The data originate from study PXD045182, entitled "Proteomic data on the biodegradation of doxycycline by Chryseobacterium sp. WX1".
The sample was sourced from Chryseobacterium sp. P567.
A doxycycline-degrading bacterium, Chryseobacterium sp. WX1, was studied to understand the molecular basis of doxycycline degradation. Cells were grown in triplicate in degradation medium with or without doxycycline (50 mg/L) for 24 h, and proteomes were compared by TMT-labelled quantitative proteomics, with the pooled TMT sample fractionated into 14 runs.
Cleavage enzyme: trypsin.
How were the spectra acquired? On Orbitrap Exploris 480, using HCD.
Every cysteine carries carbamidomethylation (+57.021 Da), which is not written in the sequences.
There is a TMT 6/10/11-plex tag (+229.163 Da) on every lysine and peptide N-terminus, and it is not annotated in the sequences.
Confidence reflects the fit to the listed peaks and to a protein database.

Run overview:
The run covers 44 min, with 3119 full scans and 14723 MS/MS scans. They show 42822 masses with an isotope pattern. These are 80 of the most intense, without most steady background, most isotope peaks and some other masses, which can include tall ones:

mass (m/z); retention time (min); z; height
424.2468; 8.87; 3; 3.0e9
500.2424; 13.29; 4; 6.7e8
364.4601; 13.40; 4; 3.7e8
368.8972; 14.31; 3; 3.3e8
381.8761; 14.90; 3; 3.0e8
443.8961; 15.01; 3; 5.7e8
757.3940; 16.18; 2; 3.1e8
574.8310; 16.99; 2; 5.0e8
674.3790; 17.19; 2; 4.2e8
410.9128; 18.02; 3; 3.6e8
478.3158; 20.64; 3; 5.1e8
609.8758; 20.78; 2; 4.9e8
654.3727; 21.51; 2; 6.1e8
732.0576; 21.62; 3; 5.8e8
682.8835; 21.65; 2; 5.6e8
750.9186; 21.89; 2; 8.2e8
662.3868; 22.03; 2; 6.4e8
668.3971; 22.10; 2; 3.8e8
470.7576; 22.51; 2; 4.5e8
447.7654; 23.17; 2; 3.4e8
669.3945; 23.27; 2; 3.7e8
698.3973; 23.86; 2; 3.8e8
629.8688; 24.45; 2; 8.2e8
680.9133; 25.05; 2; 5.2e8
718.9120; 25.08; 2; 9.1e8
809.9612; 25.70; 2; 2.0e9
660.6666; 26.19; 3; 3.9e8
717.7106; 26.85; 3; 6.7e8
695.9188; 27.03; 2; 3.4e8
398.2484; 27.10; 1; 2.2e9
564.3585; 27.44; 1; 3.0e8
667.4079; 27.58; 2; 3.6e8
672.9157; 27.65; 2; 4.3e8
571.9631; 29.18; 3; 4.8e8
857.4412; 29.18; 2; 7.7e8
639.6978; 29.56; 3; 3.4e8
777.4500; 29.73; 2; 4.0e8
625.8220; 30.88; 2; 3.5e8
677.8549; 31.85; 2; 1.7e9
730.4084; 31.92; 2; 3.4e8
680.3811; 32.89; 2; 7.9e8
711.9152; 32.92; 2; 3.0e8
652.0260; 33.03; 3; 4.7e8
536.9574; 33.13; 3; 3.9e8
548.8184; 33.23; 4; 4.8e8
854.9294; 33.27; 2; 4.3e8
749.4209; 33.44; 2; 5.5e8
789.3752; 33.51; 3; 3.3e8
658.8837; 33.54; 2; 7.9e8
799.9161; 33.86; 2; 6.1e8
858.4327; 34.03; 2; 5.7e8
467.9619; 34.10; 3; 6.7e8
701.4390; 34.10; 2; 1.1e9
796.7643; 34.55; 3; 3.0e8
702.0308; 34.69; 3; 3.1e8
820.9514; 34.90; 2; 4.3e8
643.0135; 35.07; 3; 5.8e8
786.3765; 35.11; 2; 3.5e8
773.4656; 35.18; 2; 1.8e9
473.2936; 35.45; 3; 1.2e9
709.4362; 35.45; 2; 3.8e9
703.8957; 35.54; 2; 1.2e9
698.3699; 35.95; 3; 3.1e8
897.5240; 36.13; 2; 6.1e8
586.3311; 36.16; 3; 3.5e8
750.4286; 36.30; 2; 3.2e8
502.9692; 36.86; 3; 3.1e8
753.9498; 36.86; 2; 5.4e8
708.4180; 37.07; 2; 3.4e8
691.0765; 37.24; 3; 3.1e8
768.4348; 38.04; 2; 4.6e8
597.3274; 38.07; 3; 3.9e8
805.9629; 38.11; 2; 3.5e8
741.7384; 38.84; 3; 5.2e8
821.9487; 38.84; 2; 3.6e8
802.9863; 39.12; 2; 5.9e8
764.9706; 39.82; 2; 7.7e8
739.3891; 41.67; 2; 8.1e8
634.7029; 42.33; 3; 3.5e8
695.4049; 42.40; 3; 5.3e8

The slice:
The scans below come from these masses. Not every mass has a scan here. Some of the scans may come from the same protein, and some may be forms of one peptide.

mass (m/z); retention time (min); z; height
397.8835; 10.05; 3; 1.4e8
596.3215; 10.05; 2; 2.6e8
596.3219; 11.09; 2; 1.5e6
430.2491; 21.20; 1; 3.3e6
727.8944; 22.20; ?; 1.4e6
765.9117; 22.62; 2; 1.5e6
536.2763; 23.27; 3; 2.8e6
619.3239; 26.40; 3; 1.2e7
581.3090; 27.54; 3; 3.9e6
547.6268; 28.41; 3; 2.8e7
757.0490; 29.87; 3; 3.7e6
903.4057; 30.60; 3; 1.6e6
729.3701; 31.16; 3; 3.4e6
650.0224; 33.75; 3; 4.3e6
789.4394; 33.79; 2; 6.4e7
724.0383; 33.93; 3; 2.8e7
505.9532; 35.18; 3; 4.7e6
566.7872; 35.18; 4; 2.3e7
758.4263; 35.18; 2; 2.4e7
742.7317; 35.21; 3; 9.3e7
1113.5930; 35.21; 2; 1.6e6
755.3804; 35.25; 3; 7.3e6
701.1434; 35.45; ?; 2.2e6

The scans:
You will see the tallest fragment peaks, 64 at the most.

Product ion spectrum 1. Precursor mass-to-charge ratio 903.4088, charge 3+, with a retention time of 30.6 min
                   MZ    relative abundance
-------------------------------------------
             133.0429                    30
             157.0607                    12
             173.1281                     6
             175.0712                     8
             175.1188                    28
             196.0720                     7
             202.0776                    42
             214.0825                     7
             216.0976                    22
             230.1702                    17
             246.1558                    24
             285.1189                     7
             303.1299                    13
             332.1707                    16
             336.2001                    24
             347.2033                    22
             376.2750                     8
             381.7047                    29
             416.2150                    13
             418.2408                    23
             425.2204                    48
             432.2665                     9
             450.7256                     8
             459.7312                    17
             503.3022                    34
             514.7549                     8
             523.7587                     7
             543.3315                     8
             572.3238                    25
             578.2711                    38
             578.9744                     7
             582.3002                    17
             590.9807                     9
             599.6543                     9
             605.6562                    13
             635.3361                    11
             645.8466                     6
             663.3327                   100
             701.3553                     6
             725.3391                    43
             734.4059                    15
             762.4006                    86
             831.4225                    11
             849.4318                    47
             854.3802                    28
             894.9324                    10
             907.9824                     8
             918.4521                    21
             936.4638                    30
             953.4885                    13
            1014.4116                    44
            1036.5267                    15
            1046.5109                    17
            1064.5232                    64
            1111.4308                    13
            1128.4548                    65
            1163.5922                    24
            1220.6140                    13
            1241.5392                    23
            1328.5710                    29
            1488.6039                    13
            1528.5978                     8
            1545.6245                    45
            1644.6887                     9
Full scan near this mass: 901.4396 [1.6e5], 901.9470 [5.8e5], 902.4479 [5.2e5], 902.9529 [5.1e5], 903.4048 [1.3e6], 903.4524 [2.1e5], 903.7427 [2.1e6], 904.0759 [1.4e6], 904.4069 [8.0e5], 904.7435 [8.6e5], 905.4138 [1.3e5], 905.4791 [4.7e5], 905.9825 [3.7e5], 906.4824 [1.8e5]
Identified fragments:
175.1188: y1
246.1558: y2
347.2033: y3
418.2408: y4
578.2711: y5
725.3391: y6
854.3802: y7
1014.4116: y8
1128.4548: y9
1241.5392: y10
1328.5710: y11
1488.6039: y12
1545.6245: y13
1644.6887: y14
432.2665: b2
503.3022: b3
663.3327: b4
762.4006: b5
849.4318: b6
936.4638: b7
1064.5232: b8
1163.5922: b9
1220.6140: b10
1111.4308: y9-NH3
1528.5978: y13-NH3
831.4225: b6-H2O
918.4521: b7-H2O
1046.5109: b8-H2O
635.3361: a4
734.4059: a5
1036.5267: a8
157.0607: internal SS-H2O
175.0712: internal SS
216.0976: internal SQ
285.1189: internal SSQ-H2O
303.1299: internal SSQ
133.0429: C(cam) immonium
230.1702: intact tag
Sequences that fit:
1. TTACVSSQVGCSLNCEFCATAR: 99%

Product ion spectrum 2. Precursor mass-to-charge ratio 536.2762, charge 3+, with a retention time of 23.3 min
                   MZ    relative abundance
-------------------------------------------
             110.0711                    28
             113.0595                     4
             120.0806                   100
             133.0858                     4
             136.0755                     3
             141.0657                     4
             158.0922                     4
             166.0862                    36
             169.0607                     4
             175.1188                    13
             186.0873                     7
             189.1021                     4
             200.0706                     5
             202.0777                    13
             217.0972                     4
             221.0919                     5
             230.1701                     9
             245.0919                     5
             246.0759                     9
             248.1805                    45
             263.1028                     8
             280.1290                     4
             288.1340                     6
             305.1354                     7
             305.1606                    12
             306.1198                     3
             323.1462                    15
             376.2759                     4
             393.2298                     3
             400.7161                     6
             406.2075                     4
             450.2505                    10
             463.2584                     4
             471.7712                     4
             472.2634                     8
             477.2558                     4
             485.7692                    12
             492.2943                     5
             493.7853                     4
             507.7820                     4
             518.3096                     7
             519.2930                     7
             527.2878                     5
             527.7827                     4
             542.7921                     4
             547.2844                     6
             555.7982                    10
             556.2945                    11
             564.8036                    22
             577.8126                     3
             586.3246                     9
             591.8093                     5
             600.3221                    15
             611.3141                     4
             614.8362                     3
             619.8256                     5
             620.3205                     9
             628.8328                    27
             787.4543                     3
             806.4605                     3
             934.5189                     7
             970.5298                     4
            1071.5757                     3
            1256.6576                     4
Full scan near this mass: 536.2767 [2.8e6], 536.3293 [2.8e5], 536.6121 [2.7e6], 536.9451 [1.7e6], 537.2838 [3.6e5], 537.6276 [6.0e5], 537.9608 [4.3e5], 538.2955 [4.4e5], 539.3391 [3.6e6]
Identified fragments:
166.0862: y1
280.1290: y2
400.7161: b5++
450.2505: b6++
970.5298: b7
485.7692: b7++
1071.5757: b8
564.8036: b9++
600.3221: b10++
1256.6576: b11
628.8328: b11++
263.1028: y2-NH3
477.2558: b7-NH3++
527.2878: b8-H2O++
527.7827: b8-NH3++
555.7982: b9-H2O++
556.2945: b9-NH3++
591.8093: b10-NH3++
619.8256: b11-H2O++
620.3205: b11-NH3++
158.0922: internal AN-CO
186.0873: internal AN
110.0711: H immonium
120.0806: F immonium
230.1701: intact tag
Sequences that fit:
1. ANHFTVATGAGANF: 99%

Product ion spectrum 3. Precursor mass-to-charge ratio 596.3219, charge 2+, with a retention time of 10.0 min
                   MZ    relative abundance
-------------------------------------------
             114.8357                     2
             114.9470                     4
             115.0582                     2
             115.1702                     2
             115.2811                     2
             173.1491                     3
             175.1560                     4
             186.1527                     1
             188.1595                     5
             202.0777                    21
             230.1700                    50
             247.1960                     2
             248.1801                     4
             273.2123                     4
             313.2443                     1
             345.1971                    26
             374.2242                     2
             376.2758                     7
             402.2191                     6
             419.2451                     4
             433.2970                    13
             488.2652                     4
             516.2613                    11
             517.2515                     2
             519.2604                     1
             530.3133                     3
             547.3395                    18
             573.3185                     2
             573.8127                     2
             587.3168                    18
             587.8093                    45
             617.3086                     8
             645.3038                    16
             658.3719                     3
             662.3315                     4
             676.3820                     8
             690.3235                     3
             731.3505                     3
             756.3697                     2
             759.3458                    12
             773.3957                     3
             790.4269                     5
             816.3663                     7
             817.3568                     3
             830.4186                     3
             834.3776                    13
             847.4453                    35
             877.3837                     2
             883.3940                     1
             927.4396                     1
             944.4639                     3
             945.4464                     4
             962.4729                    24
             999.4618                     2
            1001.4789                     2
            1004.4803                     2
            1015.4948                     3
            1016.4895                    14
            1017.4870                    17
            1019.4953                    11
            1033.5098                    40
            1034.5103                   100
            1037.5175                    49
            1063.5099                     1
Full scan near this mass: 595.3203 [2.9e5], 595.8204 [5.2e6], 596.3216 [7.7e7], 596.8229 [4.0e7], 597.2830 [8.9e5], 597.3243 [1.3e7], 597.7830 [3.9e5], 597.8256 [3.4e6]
Identified fragments:
376.2758: y1
433.2970: y2
547.3395: y3
676.3820: y4
790.4269: y5
847.4453: y6
345.1971: b1
402.2191: b2
516.2613: b3
645.3038: b4
759.3458: b5
816.3663: b6
530.3133: y3-NH3
658.3719: y4-H2O
773.3957: y5-NH3
830.4186: y6-NH3
374.2242: a2
488.2652: a3
617.3086: a4
731.3505: a5
587.3168: prec-H2O++
587.8093: prec-NH3++
230.1700: intact tag
Sequences that fit:
1. DGNENGK: 99%

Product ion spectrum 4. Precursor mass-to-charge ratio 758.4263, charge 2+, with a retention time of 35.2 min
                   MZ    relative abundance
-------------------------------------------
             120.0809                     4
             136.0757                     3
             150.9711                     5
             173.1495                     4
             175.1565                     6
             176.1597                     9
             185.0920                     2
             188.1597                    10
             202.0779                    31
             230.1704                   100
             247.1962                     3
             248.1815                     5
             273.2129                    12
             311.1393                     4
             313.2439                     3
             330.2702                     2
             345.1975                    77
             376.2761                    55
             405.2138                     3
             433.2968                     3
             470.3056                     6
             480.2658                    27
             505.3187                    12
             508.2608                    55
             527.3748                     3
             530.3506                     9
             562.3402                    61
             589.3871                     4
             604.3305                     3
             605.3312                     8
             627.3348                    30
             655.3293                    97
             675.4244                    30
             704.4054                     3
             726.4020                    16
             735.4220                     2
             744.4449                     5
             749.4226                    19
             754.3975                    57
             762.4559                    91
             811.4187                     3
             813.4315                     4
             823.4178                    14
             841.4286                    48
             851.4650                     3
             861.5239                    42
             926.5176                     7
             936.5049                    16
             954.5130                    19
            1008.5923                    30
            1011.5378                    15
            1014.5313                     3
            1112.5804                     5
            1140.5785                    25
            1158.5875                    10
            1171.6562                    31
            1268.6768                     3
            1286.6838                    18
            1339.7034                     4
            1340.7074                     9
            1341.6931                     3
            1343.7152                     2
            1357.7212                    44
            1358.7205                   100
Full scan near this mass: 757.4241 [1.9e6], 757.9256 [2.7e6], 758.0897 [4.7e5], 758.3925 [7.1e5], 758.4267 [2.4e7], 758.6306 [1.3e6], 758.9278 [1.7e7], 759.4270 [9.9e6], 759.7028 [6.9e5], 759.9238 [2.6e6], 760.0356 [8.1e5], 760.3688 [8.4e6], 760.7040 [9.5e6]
Identified fragments:
376.2761: y1
505.3187: y2
562.3402: y3
675.4244: y4
762.4559: y5
861.5239: y6
1008.5923: y7
1171.6562: y8
345.1975: b1
508.2608: b2
655.3293: b3
754.3975: b4
841.4286: b5
954.5130: b6
1011.5378: b7
1140.5785: b8
744.4449: y5-H2O
823.4178: b5-H2O
936.5049: b6-H2O
480.2658: a2
627.3348: a3
726.4020: a4
813.4315: a5
926.5176: a6
1112.5804: a8
749.4226: prec-H2O++
311.1393: internal YF
120.0809: F immonium
136.0757: Y immonium
230.1704: intact tag
Sequences that fit:
1. DYFVSLGEK: 99%

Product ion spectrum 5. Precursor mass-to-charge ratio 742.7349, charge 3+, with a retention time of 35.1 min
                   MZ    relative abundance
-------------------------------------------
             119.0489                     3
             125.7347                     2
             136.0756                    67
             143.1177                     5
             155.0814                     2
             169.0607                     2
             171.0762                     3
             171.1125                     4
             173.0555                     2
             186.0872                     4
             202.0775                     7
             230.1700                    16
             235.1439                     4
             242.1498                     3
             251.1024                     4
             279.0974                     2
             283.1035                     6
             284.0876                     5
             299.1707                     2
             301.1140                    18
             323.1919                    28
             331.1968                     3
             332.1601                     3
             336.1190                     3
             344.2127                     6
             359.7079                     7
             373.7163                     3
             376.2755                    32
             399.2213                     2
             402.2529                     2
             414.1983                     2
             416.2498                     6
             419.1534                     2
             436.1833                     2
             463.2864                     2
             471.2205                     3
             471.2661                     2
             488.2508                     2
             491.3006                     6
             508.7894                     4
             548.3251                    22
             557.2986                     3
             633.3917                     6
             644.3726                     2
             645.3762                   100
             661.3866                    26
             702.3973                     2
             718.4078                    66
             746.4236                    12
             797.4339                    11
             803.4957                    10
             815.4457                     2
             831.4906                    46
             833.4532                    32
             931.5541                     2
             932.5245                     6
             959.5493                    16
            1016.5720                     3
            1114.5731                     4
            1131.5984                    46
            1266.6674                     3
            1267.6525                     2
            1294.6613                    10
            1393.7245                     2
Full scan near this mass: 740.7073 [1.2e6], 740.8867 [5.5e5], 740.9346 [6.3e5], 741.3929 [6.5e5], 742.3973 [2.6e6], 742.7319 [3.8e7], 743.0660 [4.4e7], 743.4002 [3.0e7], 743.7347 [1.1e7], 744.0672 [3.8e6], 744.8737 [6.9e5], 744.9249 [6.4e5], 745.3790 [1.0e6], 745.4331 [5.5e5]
Identified fragments:
376.2755: y1
491.3006: y2
548.3251: y3
645.3762: y4
323.1919: y4++
746.4236: y5
373.7163: y5++
833.4532: y6
932.5245: y7
344.2127: b1
661.3866: b4
718.4078: b5
831.4906: b6
959.5493: b7
1016.5720: b8
1131.5984: b9
1294.6613: b10
1393.7245: b11
815.4457: y6-H2O
1114.5731: b9-NH3
463.2864: a2
633.3917: a4
803.4957: a6
931.5541: a7
1266.6674: a10
143.1177: internal GL-CO
155.0814: internal PG
171.1125: internal GL
173.0555: internal GD
186.0872: internal QG
242.1498: internal IQ
251.1024: internal DY-CO
279.0974: internal DY
299.1707: internal GIQ
301.1140: internal QGD
336.1190: internal GDY
414.1983: internal IQGD
136.0756: Y immonium
230.1700: intact tag
Sequences that fit:
1. NFGLGIQGDYVSTPGDK: 99%

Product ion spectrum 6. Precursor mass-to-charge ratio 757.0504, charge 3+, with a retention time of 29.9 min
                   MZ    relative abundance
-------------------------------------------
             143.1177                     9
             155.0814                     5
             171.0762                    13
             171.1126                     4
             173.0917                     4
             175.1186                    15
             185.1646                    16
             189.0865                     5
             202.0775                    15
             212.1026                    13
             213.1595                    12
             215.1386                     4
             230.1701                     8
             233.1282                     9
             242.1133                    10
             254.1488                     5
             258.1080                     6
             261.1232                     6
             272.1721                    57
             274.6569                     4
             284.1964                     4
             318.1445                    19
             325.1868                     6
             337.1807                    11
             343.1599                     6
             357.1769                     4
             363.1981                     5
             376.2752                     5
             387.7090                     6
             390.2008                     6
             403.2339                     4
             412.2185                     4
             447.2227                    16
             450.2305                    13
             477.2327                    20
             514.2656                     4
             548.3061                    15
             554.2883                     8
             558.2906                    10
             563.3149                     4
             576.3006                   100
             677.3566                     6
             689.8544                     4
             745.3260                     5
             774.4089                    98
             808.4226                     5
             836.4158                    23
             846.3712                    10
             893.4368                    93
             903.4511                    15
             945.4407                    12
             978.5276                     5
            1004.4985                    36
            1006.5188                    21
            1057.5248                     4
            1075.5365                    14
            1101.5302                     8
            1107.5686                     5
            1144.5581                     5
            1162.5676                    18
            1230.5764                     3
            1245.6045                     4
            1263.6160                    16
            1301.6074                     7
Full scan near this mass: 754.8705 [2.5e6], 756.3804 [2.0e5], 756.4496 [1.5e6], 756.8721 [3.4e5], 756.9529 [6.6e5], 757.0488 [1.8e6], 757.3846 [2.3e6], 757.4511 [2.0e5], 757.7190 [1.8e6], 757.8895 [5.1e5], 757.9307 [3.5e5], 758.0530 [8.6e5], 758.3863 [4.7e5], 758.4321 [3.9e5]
Identified fragments:
175.1186: y1
363.1981: y3
450.2305: y4
563.3149: y5
677.3566: y6
774.4089: y7
387.7090: y7++
903.4511: y8
1004.4985: y9
1075.5365: y10
1162.5676: y11
1263.6160: y12
390.2008: b1
477.2327: b2
576.3006: b3
836.4158: b5
893.4368: b6
1006.5188: b7
1107.5686: b8
1057.5248: y10-H2O
1144.5581: y11-H2O
1245.6045: y12-H2O
558.2906: b3-H2O
548.3061: a3
808.4226: a5
978.5276: a7
143.1177: internal GI-CO
155.0814: internal AT-H2O
171.0762: internal TS-H2O
171.1126: internal GI
173.0917: internal AT
189.0865: internal TS
212.1026: internal PN
215.1386: internal IT
233.1282: internal PY-CO
261.1232: internal PY
318.1445: internal PYG
325.1868: internal PNI
412.2185: internal PNIS
447.2227: internal SVPY
230.1701: intact tag
Sequences that fit:
1. CSVPYGITSATEPNISSTR: 99%

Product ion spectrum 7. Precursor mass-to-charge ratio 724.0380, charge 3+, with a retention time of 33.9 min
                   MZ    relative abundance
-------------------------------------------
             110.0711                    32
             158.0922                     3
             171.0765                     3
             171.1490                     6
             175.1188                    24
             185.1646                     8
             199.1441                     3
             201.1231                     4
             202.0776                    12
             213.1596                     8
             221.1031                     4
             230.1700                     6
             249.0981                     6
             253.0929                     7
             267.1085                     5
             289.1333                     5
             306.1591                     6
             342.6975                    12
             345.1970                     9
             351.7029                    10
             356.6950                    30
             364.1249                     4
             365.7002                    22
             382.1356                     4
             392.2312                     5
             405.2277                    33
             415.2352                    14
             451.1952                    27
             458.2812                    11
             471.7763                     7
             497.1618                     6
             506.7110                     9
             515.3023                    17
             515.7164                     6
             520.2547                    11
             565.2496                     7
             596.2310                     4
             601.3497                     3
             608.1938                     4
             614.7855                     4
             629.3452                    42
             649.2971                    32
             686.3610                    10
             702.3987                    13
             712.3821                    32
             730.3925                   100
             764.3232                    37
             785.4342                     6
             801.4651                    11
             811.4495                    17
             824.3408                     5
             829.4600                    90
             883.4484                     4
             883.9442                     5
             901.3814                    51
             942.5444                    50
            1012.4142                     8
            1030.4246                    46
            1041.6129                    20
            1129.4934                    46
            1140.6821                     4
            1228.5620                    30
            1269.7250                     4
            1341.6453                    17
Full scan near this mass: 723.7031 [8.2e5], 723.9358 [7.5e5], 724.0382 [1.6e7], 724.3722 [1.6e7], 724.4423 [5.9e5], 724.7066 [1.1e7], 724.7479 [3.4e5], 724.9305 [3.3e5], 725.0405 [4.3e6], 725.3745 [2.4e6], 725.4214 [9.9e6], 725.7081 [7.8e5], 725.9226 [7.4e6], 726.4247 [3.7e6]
Identified fragments:
175.1188: y1
306.1591: y2
405.2277: y3
520.2547: y4
649.2971: y5
764.3232: y6
901.3814: y7
451.1952: y7++
1030.4246: y8
515.7164: y8++
1129.4934: y9
565.2496: y9++
1228.5620: y10
614.7855: y10++
1341.6453: y11
345.1970: b1
458.2812: b2
515.3023: b3
629.3452: b4
730.3925: b5
829.4600: b6
942.5444: b7
1041.6129: b8
1140.6821: b9
1269.7250: b10
883.4484: b14++
158.0922: y1-NH3
289.1333: y2-NH3
1012.4142: y8-H2O
506.7110: y8-H2O++
712.3821: b5-H2O
811.4495: b6-H2O
601.3497: a4
702.3987: a5
801.4651: a6
171.1490: internal VV-CO
185.1646: internal VI-CO
199.1441: internal VV
201.1231: internal TV
213.1596: internal VI
249.0981: internal EH-H2O
253.0929: internal HD
267.1085: internal EH
364.1249: internal EHD-H2O
382.1356: internal EHD
497.1618: internal HDED
110.0711: H immonium
230.1700: intact tag
883.9442: b14++ iso1
Sequences that fit:
1. DLGNTVIVVEHDEDVMR: 99%

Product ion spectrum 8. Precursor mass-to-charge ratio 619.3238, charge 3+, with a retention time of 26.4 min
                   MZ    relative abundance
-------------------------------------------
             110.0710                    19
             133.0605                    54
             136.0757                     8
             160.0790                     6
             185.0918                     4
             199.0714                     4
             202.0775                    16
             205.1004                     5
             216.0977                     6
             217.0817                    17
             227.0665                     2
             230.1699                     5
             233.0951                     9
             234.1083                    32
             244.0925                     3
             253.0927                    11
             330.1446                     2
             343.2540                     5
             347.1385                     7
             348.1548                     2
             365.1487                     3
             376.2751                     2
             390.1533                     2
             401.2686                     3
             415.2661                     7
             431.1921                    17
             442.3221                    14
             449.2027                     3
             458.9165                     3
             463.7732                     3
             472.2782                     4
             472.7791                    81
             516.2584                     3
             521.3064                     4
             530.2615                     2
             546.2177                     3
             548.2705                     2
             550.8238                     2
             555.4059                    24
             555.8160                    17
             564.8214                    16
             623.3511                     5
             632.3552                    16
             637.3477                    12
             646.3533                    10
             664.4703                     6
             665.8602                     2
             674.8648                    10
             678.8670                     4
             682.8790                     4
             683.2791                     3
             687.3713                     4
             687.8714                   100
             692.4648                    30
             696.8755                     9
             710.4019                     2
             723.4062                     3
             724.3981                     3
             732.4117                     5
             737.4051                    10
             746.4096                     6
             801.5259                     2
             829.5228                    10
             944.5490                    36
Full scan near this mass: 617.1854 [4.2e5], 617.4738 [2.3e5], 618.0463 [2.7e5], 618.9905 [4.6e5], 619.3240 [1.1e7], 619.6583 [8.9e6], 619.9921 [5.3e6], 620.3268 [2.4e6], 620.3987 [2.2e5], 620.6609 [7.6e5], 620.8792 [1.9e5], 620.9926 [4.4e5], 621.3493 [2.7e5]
Identified fragments:
133.0605: y1
234.1083: y2
365.1487: y3
343.2540: b1
442.3221: b2
555.4059: b3
692.4648: b4
829.5228: b5
415.2661: b5++
944.5490: b6
472.7791: b6++
521.3064: b7++
564.8214: b8++
646.3533: b9++
696.8755: b10++
746.4096: b11++
216.0977: y2-H2O
217.0817: y2-NH3
347.1385: y3-H2O
463.7732: b6-H2O++
555.8160: b8-H2O++
637.3477: b9-H2O++
687.8714: b10-H2O++
737.4051: b11-H2O++
664.4703: a4
801.5259: a5
185.0918: internal PS
205.1004: internal MT-CO
233.0951: internal MT
253.0927: internal HD
330.1446: internal PSY-H2O
348.1548: internal PSY
390.1533: internal HHD
449.2027: internal PSYT
548.2705: internal PSYTV
110.0710: H immonium
136.0757: Y immonium
230.1699: intact tag
Sequences that fit:
1. LVIHHDPSYTVMTN: 99%

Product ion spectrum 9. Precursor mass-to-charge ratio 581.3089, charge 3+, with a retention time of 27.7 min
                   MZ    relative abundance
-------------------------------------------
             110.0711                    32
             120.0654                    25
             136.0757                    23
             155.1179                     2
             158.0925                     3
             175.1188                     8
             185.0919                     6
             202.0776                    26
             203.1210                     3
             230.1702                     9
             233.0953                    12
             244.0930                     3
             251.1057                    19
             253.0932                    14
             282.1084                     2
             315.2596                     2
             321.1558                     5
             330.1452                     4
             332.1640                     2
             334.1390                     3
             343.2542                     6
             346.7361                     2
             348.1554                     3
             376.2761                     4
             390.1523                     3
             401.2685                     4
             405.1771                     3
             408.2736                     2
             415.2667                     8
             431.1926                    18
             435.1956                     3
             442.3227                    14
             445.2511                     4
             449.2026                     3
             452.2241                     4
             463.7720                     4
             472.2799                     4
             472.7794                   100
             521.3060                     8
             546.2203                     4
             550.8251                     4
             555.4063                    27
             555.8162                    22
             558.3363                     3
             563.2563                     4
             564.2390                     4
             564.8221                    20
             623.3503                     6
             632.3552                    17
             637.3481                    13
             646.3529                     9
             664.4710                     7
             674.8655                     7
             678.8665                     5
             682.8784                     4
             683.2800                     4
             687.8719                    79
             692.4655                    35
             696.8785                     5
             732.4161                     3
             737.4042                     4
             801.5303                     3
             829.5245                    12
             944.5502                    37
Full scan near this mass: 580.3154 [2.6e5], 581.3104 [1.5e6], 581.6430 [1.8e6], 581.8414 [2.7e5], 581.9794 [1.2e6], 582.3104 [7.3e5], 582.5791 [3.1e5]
Against scan 8, this peptide measures about 114.04 Da lighter. Shared peaks include scan 8's b5, b5++, b6, b6++, b7++, b8++, b9++ and b10++. Moved by the same mass: scan 8's y2 to 120.0654 (y1 here), y3 to 251.1057 (y2 here).
Identified fragments:
120.0654: y1
251.1057: y2
343.2542: b1
442.3227: b2
555.4063: b3
692.4655: b4
346.7361: b4++
829.5245: b5
415.2667: b5++
944.5502: b6
472.7794: b6++
521.3060: b7++
564.8221: b8++
646.3529: b9++
696.8785: b10++
233.0953: y2-H2O
332.1640: y3-H2O
463.7720: b6-H2O++
555.8162: b8-H2O++
637.3481: b9-H2O++
687.8719: b10-H2O++
737.4042: b11-H2O++
315.2596: a1
664.4710: a4
801.5303: a5
185.0919: internal PS
253.0932: internal HD
330.1452: internal PSY-H2O
348.1554: internal PSY
390.1523: internal HHD
449.2026: internal PSYT
110.0711: H immonium
136.0757: Y immonium
230.1702: intact tag
Sequences that fit:
1. LVIHHDPSYTVMT: 99%

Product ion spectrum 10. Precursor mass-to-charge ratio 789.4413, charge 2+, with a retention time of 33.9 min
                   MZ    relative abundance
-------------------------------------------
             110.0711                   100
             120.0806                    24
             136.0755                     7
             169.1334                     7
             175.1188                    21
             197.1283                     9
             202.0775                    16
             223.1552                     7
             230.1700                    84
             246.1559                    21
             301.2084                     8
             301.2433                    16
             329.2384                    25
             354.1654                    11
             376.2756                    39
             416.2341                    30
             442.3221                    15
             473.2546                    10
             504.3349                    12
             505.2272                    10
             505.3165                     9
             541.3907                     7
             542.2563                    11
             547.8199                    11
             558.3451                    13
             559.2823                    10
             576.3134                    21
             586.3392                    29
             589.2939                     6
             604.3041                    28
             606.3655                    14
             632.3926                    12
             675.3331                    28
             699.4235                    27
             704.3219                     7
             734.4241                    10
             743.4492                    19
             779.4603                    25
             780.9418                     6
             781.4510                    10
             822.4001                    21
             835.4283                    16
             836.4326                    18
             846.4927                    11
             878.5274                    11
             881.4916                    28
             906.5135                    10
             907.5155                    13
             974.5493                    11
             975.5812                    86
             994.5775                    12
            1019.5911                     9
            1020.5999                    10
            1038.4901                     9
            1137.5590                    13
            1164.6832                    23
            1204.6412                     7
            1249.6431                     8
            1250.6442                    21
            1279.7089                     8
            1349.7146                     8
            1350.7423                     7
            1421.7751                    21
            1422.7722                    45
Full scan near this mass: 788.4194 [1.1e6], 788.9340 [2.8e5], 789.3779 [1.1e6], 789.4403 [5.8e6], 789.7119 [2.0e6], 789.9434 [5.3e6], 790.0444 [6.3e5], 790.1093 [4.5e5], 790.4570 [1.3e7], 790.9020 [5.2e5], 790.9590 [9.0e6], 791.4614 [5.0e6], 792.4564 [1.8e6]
Identified fragments:
175.1188: y1
559.2823: y5
835.4283: y7
1249.6431: y11
329.2384: b1
442.3221: b2
541.3907: b3
743.4492: b5
906.5135: b6
1019.5911: b7
542.2563: y5-NH3
301.2433: a1
136.0755: Y immonium
230.1700: intact tag
1020.5999: b7 iso1
Sequences that fit:
1. VIVSDYIPGTER: 99%

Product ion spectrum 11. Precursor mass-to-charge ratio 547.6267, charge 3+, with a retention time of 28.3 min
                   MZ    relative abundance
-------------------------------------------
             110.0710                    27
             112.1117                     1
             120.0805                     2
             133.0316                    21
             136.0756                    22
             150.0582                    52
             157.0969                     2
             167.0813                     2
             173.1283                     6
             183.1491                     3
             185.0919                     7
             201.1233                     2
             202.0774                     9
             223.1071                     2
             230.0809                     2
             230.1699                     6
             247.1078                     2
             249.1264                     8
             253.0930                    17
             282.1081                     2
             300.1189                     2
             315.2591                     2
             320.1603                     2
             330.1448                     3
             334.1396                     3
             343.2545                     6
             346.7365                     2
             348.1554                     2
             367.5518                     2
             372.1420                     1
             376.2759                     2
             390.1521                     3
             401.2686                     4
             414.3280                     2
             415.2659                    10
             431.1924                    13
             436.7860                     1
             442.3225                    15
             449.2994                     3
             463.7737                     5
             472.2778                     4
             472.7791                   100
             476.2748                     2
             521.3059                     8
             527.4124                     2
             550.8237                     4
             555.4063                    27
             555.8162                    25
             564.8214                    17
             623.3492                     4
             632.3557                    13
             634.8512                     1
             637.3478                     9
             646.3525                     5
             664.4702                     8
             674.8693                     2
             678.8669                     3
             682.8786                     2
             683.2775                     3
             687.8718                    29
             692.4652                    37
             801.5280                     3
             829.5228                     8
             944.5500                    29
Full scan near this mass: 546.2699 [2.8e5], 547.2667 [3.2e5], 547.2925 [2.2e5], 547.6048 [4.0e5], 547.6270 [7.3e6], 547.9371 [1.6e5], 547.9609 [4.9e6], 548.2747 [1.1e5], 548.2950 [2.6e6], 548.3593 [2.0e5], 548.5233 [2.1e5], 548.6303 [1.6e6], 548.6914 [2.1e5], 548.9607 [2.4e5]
Relative to scan 9, this peptide measures about 101.05 Da lighter. Recurring here: scan 9's b4++, b5, b5++, b6, b6++, b7++, b8++ and b9++. Moved by the same mass: that scan's y2 to 150.0582 (y1 here).
Identified fragments:
150.0582: y1
249.1264: y2
343.2545: b1
442.3225: b2
555.4063: b3
692.4652: b4
346.7365: b4++
829.5228: b5
415.2659: b5++
944.5500: b6
472.7791: b6++
521.3059: b7++
564.8214: b8++
646.3525: b9++
463.7737: b6-H2O++
555.8162: b8-H2O++
637.3478: b9-H2O++
687.8718: b10-H2O++
315.2591: a1
414.3280: a2
527.4124: a3
664.4702: a4
801.5280: a5
157.0969: internal PS-CO
167.0813: internal PS-H2O
173.1283: internal TV-CO
185.0919: internal PS
201.1233: internal TV
253.0930: internal HD
282.1081: internal DPS-H2O
300.1189: internal DPS
330.1448: internal PSY-H2O
348.1554: internal PSY
390.1521: internal HHD
110.0710: H immonium
136.0756: Y immonium
230.1699: intact tag
Sequences that fit:
1. LVIHHDPSYTVM: 99%

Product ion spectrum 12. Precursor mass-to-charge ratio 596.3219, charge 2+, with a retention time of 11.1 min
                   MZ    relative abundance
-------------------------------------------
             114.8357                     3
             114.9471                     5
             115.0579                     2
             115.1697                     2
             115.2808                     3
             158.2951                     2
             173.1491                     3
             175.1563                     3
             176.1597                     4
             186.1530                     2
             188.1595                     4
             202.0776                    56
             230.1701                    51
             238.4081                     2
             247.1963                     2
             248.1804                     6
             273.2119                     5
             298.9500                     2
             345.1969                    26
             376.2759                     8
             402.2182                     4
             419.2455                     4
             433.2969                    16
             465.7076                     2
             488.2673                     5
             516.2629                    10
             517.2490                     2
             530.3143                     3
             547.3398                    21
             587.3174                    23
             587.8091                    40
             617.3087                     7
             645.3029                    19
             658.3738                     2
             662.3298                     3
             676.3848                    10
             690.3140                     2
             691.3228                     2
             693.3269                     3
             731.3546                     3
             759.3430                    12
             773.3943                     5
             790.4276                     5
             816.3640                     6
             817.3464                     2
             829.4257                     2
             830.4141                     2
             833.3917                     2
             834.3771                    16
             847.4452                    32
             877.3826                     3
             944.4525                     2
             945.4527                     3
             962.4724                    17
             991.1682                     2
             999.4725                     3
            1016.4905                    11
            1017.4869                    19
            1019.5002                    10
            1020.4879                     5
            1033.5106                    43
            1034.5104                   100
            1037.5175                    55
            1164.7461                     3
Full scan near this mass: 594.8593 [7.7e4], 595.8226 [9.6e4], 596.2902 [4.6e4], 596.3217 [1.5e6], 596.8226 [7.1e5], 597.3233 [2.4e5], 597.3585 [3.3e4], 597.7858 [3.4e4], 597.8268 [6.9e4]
Same precursor as scan 3. The peaks in common include that scan's b5, b6, y1, y2, y3, y4, y5 and y6.
Identified fragments:
376.2759: y1
433.2969: y2
547.3398: y3
676.3848: y4
790.4276: y5
847.4452: y6
345.1969: b1
402.2182: b2
516.2629: b3
645.3029: b4
759.3430: b5
816.3640: b6
530.3143: y3-NH3
658.3738: y4-H2O
773.3943: y5-NH3
830.4141: y6-NH3
488.2673: a3
617.3087: a4
731.3546: a5
587.3174: prec-H2O++
587.8091: prec-NH3++
230.1701: intact tag
Sequences that fit:
1. DGNENGK: 99%

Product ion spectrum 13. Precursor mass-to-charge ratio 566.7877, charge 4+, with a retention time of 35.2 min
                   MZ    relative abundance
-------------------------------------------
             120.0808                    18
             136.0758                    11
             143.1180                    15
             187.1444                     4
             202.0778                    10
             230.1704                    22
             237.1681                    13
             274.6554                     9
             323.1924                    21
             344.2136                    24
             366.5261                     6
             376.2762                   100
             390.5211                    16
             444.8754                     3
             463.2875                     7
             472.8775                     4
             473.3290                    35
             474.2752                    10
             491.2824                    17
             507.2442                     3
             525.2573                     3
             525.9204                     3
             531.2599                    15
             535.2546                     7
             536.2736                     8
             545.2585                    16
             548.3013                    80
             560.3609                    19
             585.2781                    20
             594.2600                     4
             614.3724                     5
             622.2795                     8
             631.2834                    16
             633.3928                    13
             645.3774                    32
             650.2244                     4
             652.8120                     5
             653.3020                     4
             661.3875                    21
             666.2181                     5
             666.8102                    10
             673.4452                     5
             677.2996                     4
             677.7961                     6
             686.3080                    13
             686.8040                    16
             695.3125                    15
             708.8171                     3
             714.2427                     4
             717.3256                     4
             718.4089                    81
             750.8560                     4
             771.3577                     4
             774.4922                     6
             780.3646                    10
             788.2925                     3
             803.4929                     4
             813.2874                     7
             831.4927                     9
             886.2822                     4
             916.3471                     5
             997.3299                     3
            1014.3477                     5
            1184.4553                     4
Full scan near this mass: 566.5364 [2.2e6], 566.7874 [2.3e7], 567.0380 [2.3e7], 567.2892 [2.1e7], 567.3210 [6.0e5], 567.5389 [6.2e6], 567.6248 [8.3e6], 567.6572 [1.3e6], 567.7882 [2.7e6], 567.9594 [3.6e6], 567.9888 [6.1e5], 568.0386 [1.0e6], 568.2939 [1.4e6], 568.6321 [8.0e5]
Against scan 5, the neutral mass is about 37.94 Da heavier. Recurring here: scan 5's b1, b4, b5, b6, y1, y4 and y4++.
Identified fragments:
376.2762: y1
645.3774: y4
323.1924: y4++
653.3020: y10++
717.3256: y11++
344.2136: b1
491.2824: b2
548.3013: b3
661.3875: b4
718.4089: b5
831.4927: b6
474.2752: y2-NH3
708.8171: y11-NH3++
463.2875: a2
633.3928: a4
803.4929: a6
120.0808: F immonium
136.0758: Y immonium
230.1704: intact tag
Sequences that fit:
1. NFGLGIQGDYVSTPGDK with a calcium ion in place of two protons (+37.947 Da); the site is not settled: 90%

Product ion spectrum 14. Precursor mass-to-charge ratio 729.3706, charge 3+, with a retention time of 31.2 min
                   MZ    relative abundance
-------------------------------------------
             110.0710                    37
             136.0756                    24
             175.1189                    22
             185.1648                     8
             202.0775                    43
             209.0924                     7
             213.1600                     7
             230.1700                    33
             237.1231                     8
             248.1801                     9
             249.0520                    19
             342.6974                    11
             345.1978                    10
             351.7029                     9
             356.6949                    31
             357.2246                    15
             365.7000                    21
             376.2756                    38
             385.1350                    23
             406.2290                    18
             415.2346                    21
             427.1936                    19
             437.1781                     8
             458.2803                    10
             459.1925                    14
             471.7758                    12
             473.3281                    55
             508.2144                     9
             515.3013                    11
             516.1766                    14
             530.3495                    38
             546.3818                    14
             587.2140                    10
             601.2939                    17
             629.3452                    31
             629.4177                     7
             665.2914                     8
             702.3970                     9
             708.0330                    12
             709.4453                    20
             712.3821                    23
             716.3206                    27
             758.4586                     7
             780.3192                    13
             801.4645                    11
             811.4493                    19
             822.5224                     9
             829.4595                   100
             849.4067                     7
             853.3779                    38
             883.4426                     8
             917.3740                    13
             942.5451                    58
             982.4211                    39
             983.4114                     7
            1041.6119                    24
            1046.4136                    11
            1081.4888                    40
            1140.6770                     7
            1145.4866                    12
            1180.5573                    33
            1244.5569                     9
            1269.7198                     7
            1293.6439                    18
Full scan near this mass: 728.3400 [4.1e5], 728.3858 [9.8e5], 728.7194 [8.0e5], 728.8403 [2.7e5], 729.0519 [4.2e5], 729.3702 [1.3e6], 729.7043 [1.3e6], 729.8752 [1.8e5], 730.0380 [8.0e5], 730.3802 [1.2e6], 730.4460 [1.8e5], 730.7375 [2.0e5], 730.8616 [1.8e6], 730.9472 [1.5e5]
Relative to scan 7, this peptide measures about 16.00 Da heavier. Recurring here: that scan's b4, b6, b7, b8, b9, b10, b14++ and y1. Shifted by that mass, divided by the ion's charge: that scan's y5 to 665.2914, y6 to 780.3192, y7 to 917.3740, y7++ to 459.1925, y8 to 1046.4136.
Identified fragments:
175.1189: y1
665.2914: y5
780.3192: y6
917.3740: y7
459.1925: y7++
1046.4136: y8
1145.4866: y9
1244.5569: y10
345.1978: b1
458.2803: b2
515.3013: b3
629.3452: b4
829.4595: b6
942.5451: b7
1041.6119: b8
1140.6770: b9
1269.7198: b10
883.4426: b14++
357.2246: y3-CH4SO
601.2939: y5-CH4SO
716.3206: y6-CH4SO
853.3779: y7-CH4SO
427.1936: y7-CH4SO++
982.4211: y8-CH4SO
1081.4888: y9-CH4SO
1180.5573: y10-CH4SO
1293.6439: y11-CH4SO
712.3821: b5-H2O
811.4493: b6-H2O
801.4645: a6
708.0330: prec-CH4SO+++
110.0710: H immonium
230.1700: intact tag
Sequences that fit:
1. DLGNTVIVVEHDEDVM(ox)R: 99%

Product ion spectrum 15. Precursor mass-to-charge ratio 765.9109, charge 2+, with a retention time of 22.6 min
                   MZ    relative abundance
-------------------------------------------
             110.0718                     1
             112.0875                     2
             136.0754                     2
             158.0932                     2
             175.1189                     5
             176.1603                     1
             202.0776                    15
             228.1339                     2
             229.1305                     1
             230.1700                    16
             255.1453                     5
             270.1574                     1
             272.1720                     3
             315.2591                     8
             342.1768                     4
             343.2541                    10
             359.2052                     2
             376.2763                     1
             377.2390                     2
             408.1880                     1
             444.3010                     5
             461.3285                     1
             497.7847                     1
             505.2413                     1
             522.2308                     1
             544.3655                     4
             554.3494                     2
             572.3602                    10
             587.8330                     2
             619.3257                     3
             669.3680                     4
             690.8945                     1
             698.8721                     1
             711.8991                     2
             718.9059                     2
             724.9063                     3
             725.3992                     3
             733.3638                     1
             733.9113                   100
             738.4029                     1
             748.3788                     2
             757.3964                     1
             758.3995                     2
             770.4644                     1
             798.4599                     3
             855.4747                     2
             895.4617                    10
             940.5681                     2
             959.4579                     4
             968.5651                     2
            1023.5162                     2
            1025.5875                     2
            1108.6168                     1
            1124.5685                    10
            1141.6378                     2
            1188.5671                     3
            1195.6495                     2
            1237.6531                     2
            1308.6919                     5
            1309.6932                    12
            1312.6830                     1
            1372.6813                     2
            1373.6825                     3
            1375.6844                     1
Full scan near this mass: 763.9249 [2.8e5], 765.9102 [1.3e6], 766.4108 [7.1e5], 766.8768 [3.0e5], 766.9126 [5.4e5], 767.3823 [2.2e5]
Identified fragments:
175.1189: y1
272.1720: y2
359.2052: y3
733.3638: y7
959.4579: y9
1188.5671: y11
343.2541: b1
444.3010: b2
572.3602: b3
798.4599: b5
855.4747: b6
968.5651: b7
1025.5875: b8
158.0932: y1-NH3
255.1453: y2-NH3
342.1768: y3-NH3
669.3680: y7-CH4SO
895.4617: y9-CH4SO
1023.5162: y10-CH4SO
1124.5685: y11-CH4SO
554.3494: b3-H2O
1108.6168: b9-CH4SO
1195.6495: b10-CH4SO
315.2591: a1
544.3655: a3
770.4644: a5
940.5681: a7
733.9113: prec-CH4SO++
757.3964: prec-NH3++
228.1339: internal GLG
112.0875: R-NH3 immonium
230.1700: intact tag
Sequences that fit:
1. ITQPEGLGM(ox)SPR: 99%

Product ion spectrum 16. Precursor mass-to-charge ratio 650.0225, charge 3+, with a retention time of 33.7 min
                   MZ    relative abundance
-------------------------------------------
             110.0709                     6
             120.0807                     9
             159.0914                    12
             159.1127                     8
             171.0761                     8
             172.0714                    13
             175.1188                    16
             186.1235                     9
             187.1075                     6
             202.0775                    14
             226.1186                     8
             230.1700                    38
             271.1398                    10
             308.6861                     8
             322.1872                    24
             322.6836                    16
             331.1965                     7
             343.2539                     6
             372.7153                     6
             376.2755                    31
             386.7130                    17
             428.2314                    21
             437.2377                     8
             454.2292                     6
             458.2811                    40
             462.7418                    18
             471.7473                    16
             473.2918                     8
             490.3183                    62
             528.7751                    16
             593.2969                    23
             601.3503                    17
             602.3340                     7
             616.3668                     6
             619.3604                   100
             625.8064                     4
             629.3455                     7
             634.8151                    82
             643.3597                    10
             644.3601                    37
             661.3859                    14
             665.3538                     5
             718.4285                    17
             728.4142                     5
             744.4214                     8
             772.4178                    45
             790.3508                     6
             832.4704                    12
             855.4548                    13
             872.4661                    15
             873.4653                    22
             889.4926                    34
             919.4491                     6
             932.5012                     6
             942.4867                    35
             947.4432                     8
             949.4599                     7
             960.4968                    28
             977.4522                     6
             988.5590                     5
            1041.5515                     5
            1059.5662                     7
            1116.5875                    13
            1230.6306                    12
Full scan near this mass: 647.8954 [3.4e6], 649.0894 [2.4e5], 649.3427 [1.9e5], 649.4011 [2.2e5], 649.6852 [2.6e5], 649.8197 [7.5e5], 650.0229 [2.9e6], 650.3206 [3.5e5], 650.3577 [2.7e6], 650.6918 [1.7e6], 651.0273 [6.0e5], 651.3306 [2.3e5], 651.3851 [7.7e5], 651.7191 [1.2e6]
Identified fragments:
376.2755: y1
490.3183: y2
619.3604: y3
718.4285: y4
832.4704: y5
889.4926: y6
988.5590: y7
343.2539: b1
458.2811: b2
644.3601: b3
772.4178: b4
873.4653: b5
960.4968: b6
1059.5662: b7
1116.5875: b8
1230.6306: b9
473.2918: y2-NH3
601.3503: y3-H2O
602.3340: y3-NH3
872.4661: y6-NH3
855.4548: b5-H2O
942.4867: b6-H2O
1041.5515: b7-H2O
616.3668: a3
744.4214: a4
932.5012: a6
159.1127: internal SV-CO
172.0714: internal GN
187.1075: internal SV
271.1398: internal VGN
159.0914: W immonium
230.1700: intact tag
Sequences that fit:
1. IDWQTSVGNVENK: 99%

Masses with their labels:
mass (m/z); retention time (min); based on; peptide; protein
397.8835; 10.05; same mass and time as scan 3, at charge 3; DGNENGK; OmpA family protein (A0A411DNB2)
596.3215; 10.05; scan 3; DGNENGK; OmpA family protein (A0A411DNB2)
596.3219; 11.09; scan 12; DGNENGK; OmpA family protein (A0A411DNB2)
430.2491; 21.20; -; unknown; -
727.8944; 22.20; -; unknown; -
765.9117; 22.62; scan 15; ITQPEGLGM(ox)SPR; rlmN
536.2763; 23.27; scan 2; ANHFTVATGAGANF; OmpA family protein (A0A411DNB2)
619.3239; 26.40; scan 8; LVIHHDPSYTVMTN; Linear amide C-N hydrolase (A0A5R9PIZ6)
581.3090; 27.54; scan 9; LVIHHDPSYTVMT; Linear amide C-N hydrolase (A0A5R9PIZ6)
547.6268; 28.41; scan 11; LVIHHDPSYTVM; Linear amide C-N hydrolase (A0A5R9PIZ6)
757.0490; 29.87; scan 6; CSVPYGITSATEPNISSTR; Linear amide C-N hydrolase (A0A5R9PIZ6)
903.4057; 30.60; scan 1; TTACVSSQVGCSLNCEFCATAR; rlmN
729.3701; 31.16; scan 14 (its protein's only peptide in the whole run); DLGNTVIVVEHDEDVM(ox)R; uvrA (rests on one peptide)
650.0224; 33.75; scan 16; IDWQTSVGNVENK; OmpA family protein (A0A411DNB2)
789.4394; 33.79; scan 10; VIVSDYIPGTER; Linear amide C-N hydrolase (A0A5R9PIZ6)
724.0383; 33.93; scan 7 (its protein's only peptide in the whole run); DLGNTVIVVEHDEDVMR; uvrA (rests on one peptide)
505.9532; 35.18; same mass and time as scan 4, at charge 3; DYFVSLGEK; rlmN
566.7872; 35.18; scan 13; NFGLGIQGDYVSTPGDK + a calcium ion in place of two protons (+37.947 Da) (site open); a variant or close relative of OmpA family protein (A0A411DNB2)
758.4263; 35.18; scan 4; DYFVSLGEK; rlmN
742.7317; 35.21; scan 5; NFGLGIQGDYVSTPGDK; a variant or close relative of OmpA family protein (A0A411DNB2)
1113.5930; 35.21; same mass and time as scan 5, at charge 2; NFGLGIQGDYVSTPGDK; a variant or close relative of OmpA family protein (A0A411DNB2)
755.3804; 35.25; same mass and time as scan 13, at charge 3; NFGLGIQGDYVSTPGDK plus a calcium ion in place of two protons (+37.947 Da), site not determined; a variant or close relative of OmpA family protein (A0A411DNB2)
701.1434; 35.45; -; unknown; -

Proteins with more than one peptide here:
- Scans 1, 4 and 15: 3 peptides of Probable dual-specificity RNA methyltransferase RlmN (rlmN, A0A1Z3W353, Chryseobacterium indologenes). These scans cover residues 14-22, 100-121 and 177-188 of its 344 residues.
- Scans 2, 3, 5, 12, 13 and 16: 4 peptides of OmpA family protein (EU348_11990, A0A411DNB2, Chryseobacterium indologenes) or of its close relatives.
- Scans 6, 8, 9, 10 and 11: 5 peptides of Linear amide C-N hydrolase (EG352_09900, A0A5R9PIZ6, Chryseobacterium indologenes). These scans cover residues 150-161, 186-199 and 262-280 of its 349 residues.